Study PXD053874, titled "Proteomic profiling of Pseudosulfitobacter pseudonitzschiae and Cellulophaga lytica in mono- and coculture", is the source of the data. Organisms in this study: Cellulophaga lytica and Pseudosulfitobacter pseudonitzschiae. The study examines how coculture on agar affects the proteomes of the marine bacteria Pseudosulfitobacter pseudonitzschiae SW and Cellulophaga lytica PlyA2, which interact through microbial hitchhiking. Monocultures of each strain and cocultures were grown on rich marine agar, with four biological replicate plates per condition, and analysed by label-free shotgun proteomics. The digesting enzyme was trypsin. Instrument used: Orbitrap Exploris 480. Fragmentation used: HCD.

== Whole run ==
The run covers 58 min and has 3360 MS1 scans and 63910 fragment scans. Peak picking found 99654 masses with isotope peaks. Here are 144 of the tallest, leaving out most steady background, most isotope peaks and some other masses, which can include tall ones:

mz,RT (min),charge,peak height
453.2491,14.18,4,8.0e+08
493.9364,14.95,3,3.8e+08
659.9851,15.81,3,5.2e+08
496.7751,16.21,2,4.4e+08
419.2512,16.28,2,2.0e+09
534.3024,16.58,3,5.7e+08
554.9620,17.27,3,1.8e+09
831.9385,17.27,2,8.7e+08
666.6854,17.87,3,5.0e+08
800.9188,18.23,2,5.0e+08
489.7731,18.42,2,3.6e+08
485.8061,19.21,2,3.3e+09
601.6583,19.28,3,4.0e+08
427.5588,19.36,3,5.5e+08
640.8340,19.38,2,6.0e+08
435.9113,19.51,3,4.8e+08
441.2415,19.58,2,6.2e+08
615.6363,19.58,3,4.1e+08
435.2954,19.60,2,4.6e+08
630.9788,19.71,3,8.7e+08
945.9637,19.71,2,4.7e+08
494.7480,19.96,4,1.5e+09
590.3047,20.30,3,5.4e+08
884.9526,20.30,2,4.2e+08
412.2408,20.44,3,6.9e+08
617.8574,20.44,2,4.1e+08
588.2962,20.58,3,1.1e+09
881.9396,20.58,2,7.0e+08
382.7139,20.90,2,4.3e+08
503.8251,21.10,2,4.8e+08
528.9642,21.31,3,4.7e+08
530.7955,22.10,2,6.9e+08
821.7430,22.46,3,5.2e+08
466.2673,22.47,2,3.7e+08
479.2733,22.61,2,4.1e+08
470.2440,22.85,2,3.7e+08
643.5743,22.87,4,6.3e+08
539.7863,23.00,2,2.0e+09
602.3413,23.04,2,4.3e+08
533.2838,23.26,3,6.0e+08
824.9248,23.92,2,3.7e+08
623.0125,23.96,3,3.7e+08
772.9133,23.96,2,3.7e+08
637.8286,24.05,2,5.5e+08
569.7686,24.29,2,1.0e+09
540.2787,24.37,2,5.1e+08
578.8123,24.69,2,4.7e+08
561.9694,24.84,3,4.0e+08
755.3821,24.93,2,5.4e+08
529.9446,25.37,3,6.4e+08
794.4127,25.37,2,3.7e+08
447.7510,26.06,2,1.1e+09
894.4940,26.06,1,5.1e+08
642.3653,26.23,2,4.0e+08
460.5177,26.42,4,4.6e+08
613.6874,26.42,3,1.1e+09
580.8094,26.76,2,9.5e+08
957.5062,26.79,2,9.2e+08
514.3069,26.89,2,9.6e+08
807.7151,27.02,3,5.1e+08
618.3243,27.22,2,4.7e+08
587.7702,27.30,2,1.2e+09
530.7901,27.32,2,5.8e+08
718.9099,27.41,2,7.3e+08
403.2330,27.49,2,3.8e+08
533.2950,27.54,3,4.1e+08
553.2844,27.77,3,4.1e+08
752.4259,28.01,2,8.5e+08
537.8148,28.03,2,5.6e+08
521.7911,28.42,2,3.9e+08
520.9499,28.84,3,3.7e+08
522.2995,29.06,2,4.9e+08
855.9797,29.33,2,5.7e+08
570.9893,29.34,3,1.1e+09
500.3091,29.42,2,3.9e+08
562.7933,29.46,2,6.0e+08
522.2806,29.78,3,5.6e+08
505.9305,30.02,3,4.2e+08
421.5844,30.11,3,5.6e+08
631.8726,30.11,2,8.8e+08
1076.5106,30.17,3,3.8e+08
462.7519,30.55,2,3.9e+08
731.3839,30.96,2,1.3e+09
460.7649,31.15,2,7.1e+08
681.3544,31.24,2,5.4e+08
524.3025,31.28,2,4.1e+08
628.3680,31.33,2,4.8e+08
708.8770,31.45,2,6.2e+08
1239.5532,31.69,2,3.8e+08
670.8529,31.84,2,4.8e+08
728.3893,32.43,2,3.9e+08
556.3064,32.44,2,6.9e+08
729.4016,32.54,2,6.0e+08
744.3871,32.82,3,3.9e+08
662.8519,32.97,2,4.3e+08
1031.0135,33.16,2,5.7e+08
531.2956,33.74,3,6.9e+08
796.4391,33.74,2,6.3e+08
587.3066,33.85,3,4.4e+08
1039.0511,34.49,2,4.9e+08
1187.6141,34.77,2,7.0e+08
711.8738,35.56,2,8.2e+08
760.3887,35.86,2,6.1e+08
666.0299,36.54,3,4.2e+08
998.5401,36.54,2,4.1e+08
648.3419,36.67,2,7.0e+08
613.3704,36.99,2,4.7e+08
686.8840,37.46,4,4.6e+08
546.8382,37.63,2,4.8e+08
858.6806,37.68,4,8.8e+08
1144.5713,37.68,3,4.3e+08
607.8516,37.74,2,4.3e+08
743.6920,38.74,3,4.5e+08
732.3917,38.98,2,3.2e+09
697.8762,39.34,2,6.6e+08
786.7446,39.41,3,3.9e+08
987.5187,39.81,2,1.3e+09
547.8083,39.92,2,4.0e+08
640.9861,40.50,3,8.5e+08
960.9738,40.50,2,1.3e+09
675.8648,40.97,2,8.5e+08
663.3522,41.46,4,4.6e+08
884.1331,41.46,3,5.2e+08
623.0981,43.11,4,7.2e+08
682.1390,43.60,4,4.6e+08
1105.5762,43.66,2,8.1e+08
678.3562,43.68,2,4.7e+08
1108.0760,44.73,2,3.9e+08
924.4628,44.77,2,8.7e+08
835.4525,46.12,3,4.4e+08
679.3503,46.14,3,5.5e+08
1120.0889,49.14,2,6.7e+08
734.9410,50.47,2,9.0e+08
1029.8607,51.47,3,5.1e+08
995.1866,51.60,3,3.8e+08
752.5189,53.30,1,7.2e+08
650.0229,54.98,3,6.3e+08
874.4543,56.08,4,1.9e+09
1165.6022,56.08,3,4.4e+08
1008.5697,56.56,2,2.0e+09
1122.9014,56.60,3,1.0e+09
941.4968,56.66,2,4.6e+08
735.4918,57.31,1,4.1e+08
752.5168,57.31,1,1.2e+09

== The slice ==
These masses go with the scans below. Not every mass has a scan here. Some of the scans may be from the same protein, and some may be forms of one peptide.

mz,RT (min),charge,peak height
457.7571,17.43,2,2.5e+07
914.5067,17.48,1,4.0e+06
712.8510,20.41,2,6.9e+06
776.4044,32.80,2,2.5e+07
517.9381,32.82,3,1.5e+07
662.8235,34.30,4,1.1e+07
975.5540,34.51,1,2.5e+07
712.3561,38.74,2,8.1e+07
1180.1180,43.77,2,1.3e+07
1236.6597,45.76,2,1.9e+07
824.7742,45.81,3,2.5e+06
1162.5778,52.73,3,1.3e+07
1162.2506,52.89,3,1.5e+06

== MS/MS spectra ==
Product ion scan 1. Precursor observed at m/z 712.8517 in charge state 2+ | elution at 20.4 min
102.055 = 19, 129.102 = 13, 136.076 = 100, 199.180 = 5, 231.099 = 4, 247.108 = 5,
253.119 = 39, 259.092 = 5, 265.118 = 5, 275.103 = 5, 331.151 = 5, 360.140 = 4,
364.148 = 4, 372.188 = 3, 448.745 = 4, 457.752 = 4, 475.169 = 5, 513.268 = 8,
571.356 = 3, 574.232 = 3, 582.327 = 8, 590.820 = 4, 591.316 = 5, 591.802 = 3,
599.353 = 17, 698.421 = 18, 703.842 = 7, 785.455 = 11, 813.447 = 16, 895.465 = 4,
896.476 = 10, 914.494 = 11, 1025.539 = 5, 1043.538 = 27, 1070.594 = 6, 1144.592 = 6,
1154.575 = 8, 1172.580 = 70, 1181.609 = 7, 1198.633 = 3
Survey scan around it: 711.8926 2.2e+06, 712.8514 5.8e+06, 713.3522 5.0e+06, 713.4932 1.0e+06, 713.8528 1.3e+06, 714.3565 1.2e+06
Proposed peptide: KVTNGVVDTEEYA (99%)
Source protein: DNA-directed RNA polymerase subunit beta (rpoB, F0RA30)
What each peak is:
ion	m/z
immonium Y	136.076
b11	1172.580
y2	253.119
b10	1043.538
immonium E	102.055
b7	698.421
b6	599.353
b8	813.447
b9	914.494
a8	785.455
b11-H2O	1154.575
b6-NH3	582.327
b10-H2O(2+)	513.268
parent-H2O(2+)	703.842
a11	1144.592
int(EE)	259.092
int(DTEE)	475.169
b9(2+)	457.752
b9-H2O(2+)	448.745
int(TE)	231.099
int(TEE)	360.140
y3-H2O	364.148
a6	571.356
int(VTNG)	372.188

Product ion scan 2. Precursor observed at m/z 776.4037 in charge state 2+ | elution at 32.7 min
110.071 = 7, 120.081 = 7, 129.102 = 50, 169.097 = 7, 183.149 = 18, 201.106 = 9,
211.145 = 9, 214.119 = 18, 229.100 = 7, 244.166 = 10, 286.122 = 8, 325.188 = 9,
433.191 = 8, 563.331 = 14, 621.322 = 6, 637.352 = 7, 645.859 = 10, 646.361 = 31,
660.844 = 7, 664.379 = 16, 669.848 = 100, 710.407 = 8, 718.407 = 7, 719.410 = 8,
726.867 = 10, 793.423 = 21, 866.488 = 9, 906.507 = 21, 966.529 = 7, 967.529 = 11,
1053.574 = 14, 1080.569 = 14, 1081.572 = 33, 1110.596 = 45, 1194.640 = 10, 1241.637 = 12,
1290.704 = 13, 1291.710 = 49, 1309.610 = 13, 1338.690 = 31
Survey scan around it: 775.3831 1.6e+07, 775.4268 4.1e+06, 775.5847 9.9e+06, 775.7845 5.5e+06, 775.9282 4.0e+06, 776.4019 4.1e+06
Proposed peptide: VNPMGFLETPYRK (99%)
Source protein: DNA-directed RNA polymerase subunit beta (rpoB, F0RA30)
What each peak is:
ion	m/z
y11(2+)	669.848
y1-H2O	129.102
y9	1110.596
y11	1338.690
y7	906.507
y6	793.423
b2	214.119
y5	664.379
y4	563.331
y8	1053.574
y10	1241.637
y12(2+)	726.867
int(PM-CO)	201.106
int(PMG)	286.122
int(PMGF)	433.191
immonium F	120.081
int(PM)	229.100
y11-H2O(2+)	660.844
y10(2+)	621.322
Likely co-fragmented peptide: MKPINTFTSELLR [z=2] - y6 718.407, y8 966.529, y9 1080.569, y11 1290.704

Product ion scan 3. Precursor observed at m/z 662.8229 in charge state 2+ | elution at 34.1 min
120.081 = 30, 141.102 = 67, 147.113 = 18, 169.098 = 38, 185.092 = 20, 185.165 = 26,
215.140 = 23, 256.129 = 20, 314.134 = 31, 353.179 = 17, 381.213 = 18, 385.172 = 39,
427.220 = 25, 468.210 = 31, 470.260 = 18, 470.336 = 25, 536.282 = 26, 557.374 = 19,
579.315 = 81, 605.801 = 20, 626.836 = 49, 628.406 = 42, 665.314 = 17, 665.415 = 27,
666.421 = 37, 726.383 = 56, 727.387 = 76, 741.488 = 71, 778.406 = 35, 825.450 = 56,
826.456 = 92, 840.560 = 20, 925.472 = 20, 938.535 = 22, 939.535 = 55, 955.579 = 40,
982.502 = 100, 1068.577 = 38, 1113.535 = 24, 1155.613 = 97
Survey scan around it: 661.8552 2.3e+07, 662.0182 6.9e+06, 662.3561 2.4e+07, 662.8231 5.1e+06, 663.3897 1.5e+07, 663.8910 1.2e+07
Proposed peptide: NPMGFLETPYR (99%)
Source protein: DNA-directed RNA polymerase subunit beta (rpoB, F0RA30)
What each peak is:
ion	m/z
y8	982.502
y6	778.406
immonium F	120.081
y4	536.282
y9	1113.535
y7	925.472
y10(2+)	605.801
y5	665.314

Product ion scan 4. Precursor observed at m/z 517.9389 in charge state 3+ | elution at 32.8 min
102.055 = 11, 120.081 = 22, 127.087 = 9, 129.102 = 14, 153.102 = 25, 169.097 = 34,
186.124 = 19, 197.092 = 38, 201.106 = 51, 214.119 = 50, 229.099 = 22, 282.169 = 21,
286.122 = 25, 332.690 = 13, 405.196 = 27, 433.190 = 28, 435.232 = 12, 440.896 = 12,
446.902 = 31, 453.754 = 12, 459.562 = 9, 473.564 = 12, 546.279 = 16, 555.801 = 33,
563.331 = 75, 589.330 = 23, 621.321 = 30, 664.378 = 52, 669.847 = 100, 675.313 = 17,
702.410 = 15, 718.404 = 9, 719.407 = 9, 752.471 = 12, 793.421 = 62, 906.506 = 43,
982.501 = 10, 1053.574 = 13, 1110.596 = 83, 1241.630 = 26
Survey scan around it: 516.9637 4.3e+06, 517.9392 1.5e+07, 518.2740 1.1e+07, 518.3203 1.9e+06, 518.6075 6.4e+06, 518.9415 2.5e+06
Same neutral mass as scan 2, at another charge and at about the same time. Shared peaks include scan 2's y5, y6, y7, y8, y9, y10, y10(2+) and y11(2+).
Proposed peptide: VNPMGFLETPYRK (99%)
Source protein: DNA-directed RNA polymerase subunit beta (rpoB, F0RA30)
What each peak is:
ion	m/z
y11(2+)	669.847
y9	1110.596
y4	563.331
y6	793.421
y5	664.378
int(PM-CO)	201.106
b2	214.119
y7	906.506
b2-NH3	197.092
y9(2+)	555.801
y11(3+)	446.902
y10(2+)	621.321
int(PMGF)	433.190
y10	1241.630
int(PMG)	286.122
int(PM)	229.099
immonium F	120.081
y4(2+)	282.169
a2	186.124
int(PMGFLE)	675.313
int(PMGFL)	546.279
y1-H2O	129.102
y8	1053.574
y5(2+)	332.690
y7(2+)	453.754
immonium E	102.055

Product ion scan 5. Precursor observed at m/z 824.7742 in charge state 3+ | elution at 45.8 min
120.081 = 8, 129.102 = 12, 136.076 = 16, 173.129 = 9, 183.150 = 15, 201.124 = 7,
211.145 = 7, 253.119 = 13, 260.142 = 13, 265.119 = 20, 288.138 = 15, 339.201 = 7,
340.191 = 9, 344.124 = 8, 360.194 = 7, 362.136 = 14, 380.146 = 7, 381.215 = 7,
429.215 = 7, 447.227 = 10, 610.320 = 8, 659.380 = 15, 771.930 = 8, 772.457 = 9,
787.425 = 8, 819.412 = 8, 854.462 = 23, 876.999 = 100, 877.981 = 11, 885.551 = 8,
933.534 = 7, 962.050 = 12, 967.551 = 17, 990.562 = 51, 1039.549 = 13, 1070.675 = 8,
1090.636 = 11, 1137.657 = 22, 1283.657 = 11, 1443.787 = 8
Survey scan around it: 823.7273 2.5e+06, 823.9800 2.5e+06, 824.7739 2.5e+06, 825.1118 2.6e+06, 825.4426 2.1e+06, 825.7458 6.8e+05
Proposed peptide: LC[+71.0371]PIETPEGPNIGLISSLSVYAK (60%) or none of these (40%)
Source protein: DNA-directed RNA polymerase subunit beta (rpoB, F0RA30), if the peptide is right
What each peak is:
ion	m/z
y8	854.462
y11	1137.657
y9	967.551
immonium Y	136.076
b2	288.138
a2	260.142
y1-H2O	129.102
int(PIE)	340.191
y3	381.215
y2-NH3	201.124
Likely co-fragmented peptide: EYSIGGIPIVDEEGKLIGIVTNR [z=3] - b3 380.146, y8 885.551, y10 1070.675, y13 1443.787

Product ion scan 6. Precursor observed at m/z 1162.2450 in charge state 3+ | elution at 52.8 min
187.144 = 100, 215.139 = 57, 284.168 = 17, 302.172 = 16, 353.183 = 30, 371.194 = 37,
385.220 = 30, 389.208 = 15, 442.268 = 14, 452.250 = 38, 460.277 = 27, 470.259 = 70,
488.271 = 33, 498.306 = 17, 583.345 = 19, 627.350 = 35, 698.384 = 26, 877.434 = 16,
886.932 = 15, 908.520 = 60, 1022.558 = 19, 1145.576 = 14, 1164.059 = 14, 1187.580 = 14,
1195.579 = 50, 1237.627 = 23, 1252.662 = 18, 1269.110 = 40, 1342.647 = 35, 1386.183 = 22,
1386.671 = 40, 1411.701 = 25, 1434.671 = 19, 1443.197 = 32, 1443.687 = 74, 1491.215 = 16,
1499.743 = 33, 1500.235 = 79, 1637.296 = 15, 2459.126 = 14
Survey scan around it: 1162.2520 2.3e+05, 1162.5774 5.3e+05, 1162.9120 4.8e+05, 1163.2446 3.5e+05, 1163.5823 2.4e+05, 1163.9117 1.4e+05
Proposed peptide: TLSSVINSFFGTNQLSQFM[+15.9949]DQTNPLAEITHK (90%)
Source protein: DNA-directed RNA polymerase subunit beta (rpoB, F0RA30)
What each peak is:
ion	m/z
a2	187.144
b5-H2O	470.259
y8	908.520
b2	215.139
b4-H2O	371.194
y5	627.350
b5	488.271
y3	385.220
a5	460.277
y6	698.384
b12-NH3	1237.627
y9	1022.558
b6-H2O	583.345
y2	284.168
y4	498.306
b3	302.172
b4	389.208

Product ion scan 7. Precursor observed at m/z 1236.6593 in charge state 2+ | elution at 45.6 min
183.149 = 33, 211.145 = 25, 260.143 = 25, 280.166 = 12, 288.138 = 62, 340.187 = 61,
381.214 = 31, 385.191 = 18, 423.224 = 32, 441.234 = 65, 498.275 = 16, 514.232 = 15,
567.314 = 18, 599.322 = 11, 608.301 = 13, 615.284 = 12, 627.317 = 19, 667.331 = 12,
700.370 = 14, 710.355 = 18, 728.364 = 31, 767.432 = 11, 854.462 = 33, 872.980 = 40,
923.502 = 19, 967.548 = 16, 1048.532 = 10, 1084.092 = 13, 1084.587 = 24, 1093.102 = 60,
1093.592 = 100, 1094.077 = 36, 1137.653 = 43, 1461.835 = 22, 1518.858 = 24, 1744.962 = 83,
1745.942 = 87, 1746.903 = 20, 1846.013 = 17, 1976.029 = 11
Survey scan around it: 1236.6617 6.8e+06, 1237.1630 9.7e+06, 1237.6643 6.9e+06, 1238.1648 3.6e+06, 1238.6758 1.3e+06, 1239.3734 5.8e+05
Proposed peptide: LC[+71.0371]PIETPEGPNIGLISSLSVYAK (90%)
Source protein: DNA-directed RNA polymerase subunit beta (rpoB, F0RA30)
What each peak is:
ion	m/z
y17	1744.962
int(PIET)	441.234
b2	288.138
int(PIE)	340.187
y21(2+)	1093.102
y11	1137.653
y17(2+)	872.980
int(PI-CO)	183.149
y8	854.462
b6	728.364
y3	381.214
a2	260.143
int(PI)	211.145
y15	1518.858
y21-NH3(2+)	1084.587
y14	1461.835
b5	627.317
y18(2+)	923.502
b3	385.191
y5	567.314
b6-H2O	710.355
y18	1846.013
b4	498.275
y9	967.548
int(C[+71.0371]PIE)	514.232
a6	700.370
y21-H2O(2+)	1084.092
int(PEGPNI)	608.301
int(PIETPE)	667.331
y7	767.432
a5	599.322

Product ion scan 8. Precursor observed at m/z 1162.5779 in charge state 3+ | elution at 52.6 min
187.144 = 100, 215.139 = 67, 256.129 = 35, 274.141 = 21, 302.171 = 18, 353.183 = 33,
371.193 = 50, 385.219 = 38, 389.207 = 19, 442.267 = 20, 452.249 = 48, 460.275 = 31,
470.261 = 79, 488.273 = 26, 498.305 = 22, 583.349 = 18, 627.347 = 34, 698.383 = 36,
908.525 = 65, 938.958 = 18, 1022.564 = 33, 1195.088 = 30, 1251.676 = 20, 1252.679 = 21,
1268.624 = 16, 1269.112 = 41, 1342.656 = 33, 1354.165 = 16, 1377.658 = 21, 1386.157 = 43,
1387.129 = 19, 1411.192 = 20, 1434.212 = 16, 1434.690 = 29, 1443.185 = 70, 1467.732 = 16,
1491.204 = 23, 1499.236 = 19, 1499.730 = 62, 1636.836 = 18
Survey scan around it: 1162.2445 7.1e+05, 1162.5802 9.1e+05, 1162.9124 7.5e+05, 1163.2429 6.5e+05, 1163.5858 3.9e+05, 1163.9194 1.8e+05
Proposed peptide: TLSSVINSFFGTN[+0.9840]QLSQFM[+15.9949]DQTNPLAEITHK (30%) or TLSSVINSFFGTNQLSQ[+0.9840]FM[+15.9949]DQTNPLAEITHK (20%) or TLSSVINSFFGTNQLSQFM[+15.9949]DQTNPLAEITHK with an M+1 precursor (10%) or TLSSVINSFFGTNQ[+0.9840]LSQFM[+15.9949]DQTNPLAEITHK (10%) or none of these (30%)
Source protein: DNA-directed RNA polymerase subunit beta (rpoB, F0RA30), if the peptide is right
What each peak is (first sequence):
ion	m/z
a2	187.144
b5-H2O	470.261
y25(2+)	1443.185
b2	215.139
y8	908.525
y26(2+)	1499.730
b4-H2O	371.193
y24(2+)	1386.157
y22(2+)	1269.112
y3	385.219
y6	698.383
int(SSV-H2O)	256.129
y5	627.347
y9	1022.564
y23(2+)	1342.656
a5	460.275
b5	488.273
y26-NH3(2+)	1491.204
y4	498.305
y24-NH3(2+)	1377.658
int(SSV)	274.141
y11 iso1	1252.679
y11	1251.676
b4	389.207
b6-H2O	583.349
b3	302.171
y24-CH4SO(2+)	1354.165

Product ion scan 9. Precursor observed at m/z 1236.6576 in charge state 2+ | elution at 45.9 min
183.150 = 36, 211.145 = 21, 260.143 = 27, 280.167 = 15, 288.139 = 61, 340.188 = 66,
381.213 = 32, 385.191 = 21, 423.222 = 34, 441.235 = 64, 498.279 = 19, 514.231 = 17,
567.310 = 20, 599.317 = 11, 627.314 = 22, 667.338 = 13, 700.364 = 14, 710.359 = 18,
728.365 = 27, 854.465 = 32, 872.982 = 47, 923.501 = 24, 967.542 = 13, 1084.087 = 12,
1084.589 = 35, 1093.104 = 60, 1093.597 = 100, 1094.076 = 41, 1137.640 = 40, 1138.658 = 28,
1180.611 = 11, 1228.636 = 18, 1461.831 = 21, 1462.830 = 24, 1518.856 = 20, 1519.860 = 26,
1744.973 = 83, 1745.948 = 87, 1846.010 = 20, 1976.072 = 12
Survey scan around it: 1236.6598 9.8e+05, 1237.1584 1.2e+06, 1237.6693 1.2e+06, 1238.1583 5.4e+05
The same precursor as scan 7 and at about the same time. The peaks in common include that scan's y11, y14, y15, y17, y17(2+), y18, y18(2+) and y21(2+).
Proposed peptide: LC[+71.0371]PIETPEGPNIGLISSLSVYAK (90%)
Source protein: DNA-directed RNA polymerase subunit beta (rpoB, F0RA30)
What each peak is:
ion	m/z
y21(2+) iso1	1093.597
y17	1744.973
int(PIE)	340.188
int(PIET)	441.235
b2	288.139
y21(2+)	1093.104
y17(2+)	872.982
y11	1137.640
int(PI-CO)	183.150
y21-NH3(2+)	1084.589
y8	854.465
y3	381.213
a2	260.143
b6	728.365
y15 iso1	1519.860
y18(2+)	923.501
y14 iso1	1462.830
b5	627.314
b3	385.191
int(PI)	211.145
y14	1461.831
y18	1846.010
y15	1518.856
y5	567.310
b4	498.279
b6-H2O	710.359
int(C[+71.0371]PIE)	514.231
y9	967.542
y21-H2O(2+)	1084.087

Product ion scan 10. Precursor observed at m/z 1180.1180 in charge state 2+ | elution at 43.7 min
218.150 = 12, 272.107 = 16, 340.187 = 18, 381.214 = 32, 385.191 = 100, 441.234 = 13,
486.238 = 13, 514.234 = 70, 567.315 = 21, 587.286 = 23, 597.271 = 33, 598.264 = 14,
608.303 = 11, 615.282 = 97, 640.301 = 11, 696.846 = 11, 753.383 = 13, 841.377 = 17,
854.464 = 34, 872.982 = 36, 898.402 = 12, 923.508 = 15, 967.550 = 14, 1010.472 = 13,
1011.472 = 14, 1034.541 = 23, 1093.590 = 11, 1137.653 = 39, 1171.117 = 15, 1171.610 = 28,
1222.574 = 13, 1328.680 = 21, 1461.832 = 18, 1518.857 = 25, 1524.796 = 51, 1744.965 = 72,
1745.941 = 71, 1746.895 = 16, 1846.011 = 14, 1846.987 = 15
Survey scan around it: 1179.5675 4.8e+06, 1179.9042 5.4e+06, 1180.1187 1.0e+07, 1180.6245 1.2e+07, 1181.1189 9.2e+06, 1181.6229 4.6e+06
Relative to scan 9, this peptide measures about 113.08 Da lighter. Recurring here: scan 9's y9, y11, y14, y15, y17, y17(2+), y18 and y18(2+). Moved by the same mass: scan 9's b3 to 272.107 (b2 here), b4 to 385.191 (b3 here), b5 to 514.234 (b4 here), b6 to 615.282 (b5 here).
Proposed peptide: C[+71.0371]PIETPEGPNIGLISSLSVYAK (90%)
Source protein: DNA-directed RNA polymerase subunit beta (rpoB, F0RA30)
What each peak is:
ion	m/z
b3	385.191
b5	615.282
y17	1744.965
b4	514.234
y11	1137.653
y17(2+)	872.982
y8	854.464
b5-H2O	597.271
y3	381.214
parent-NH3(2+)	1171.610
y15	1518.857
a5	587.286
y5	567.315
int(PIE)	340.187
y14	1461.832
b7	841.377
b2	272.107
parent-H2O(2+)	1171.117
y18(2+)	923.508
y9	967.550
y18	1846.011
a4	486.238
b11	1222.574
int(PIET)	441.234
b8	898.402
y2	218.150
int(PEGPNI)	608.303

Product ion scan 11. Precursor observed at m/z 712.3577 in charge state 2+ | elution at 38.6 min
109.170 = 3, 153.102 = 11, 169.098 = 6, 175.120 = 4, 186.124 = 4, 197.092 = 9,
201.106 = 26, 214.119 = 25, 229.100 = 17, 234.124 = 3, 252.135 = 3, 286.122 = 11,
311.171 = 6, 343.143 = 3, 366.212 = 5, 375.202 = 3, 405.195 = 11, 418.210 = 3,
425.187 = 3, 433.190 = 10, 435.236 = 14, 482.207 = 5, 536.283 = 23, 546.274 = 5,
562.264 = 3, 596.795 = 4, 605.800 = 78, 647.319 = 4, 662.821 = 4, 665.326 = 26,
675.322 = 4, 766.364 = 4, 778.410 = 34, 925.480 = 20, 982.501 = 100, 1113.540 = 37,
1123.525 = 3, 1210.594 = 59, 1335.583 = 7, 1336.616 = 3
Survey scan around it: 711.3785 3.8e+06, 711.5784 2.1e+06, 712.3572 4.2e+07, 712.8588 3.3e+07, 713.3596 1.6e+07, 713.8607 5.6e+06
Compared with scan 3, this peptide measures about 99.07 Da heavier. Recurring here: that scan's y4, y5, y6, y7, y8, y9 and y10(2+).
Proposed peptide: VNPMGFLETPYR (99%)
Source protein: DNA-directed RNA polymerase subunit beta (rpoB, F0RA30)
What each peak is:
ion	m/z
y8	982.501
y10(2+)	605.800
y10	1210.594
y9	1113.540
y6	778.410
y5	665.326
int(PM-CO)	201.106
b2	214.119
y4	536.283
y7	925.480
int(PM)	229.100
y3	435.236
int(PMG)	286.122
int(PMGF)	433.190
b2-NH3	197.092
b3	311.171
int(PMGFL)	546.274
b5-NH3	482.207
y10-H2O(2+)	596.795
y1	175.120
y5-H2O	647.319
a2	186.124
y11(2+)	662.821
int(PMGFLE)	675.322
y3-NH3	418.210
b4-NH3	425.187
int(NPM)	343.143

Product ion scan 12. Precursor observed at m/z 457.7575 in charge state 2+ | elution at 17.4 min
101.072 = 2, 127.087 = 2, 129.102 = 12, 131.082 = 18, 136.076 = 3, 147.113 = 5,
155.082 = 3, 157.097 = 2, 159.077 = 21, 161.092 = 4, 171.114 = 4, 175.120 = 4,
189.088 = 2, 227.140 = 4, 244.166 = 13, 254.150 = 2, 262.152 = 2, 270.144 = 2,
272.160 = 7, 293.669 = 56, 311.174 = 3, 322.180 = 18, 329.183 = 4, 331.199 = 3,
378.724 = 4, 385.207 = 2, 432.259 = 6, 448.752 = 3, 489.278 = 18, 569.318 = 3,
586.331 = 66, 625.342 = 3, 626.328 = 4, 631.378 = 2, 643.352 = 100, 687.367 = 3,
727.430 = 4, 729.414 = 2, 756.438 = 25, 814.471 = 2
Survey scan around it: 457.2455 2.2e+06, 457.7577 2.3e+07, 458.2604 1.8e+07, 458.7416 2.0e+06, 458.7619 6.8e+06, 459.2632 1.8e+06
Proposed peptide: SALGPGGLSR (99%)
Source protein: DNA-directed RNA polymerase subunit beta (rpoB, F0RA30)
What each peak is:
ion	m/z
y7	643.352
y6	586.331
y6(2+)	293.669
y8	756.438
b2	159.077
y5	489.278
a2	131.082
y7(2+)	322.180
a3	244.166
b3	272.160
y4	432.259
y1	175.120
b4	329.183
y7-NH3	626.328
int(LG)	171.114
y8(2+)	378.724
y7-H2O	625.342
int(GP)	155.082
parent-H2O(2+)	448.752
b4-H2O	311.174
int(GP-CO)	127.087
y2	262.152
b3-H2O	254.150

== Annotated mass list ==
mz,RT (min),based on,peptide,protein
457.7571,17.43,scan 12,SALGPGGLSR,rpoB
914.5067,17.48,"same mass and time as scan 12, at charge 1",SALGPGGLSR,rpoB
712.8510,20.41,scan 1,KVTNGVVDTEEYA,rpoB
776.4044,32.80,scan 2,VNPMGFLETPYRK,rpoB
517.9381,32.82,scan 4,VNPMGFLETPYRK,rpoB
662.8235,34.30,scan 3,NPMGFLETPYR,rpoB
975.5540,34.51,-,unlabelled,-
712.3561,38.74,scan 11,VNPMGFLETPYR,rpoB
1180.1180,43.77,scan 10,C[+71.0371]PIETPEGPNIGLISSLSVYAK,rpoB
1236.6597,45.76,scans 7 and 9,LC[+71.0371]PIETPEGPNIGLISSLSVYAK,rpoB
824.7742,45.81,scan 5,LC[+71.0371]PIETPEGPNIGLISSLSVYAK (uncertain),"rpoB, if the peptide is right"
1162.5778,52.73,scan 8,TLSSVINSFFGTN[+0.9840]QLSQFM[+15.9949]DQTNPLAEITHK (only a guess),"rpoB, if the peptide is right"
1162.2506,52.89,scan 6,TLSSVINSFFGTNQLSQFM[+15.9949]DQTNPLAEITHK,rpoB

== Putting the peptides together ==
- Scans 1, 2, 3, 4, 6, 7, 9, 10, 11 and 12: 8 peptides of DNA-directed RNA polymerase subunit beta (rpoB, F0RA30). These scans cover residues 457-487, 491-500 and 518-565 of its 1269 residues. Scans 5 and 8 may belong here too.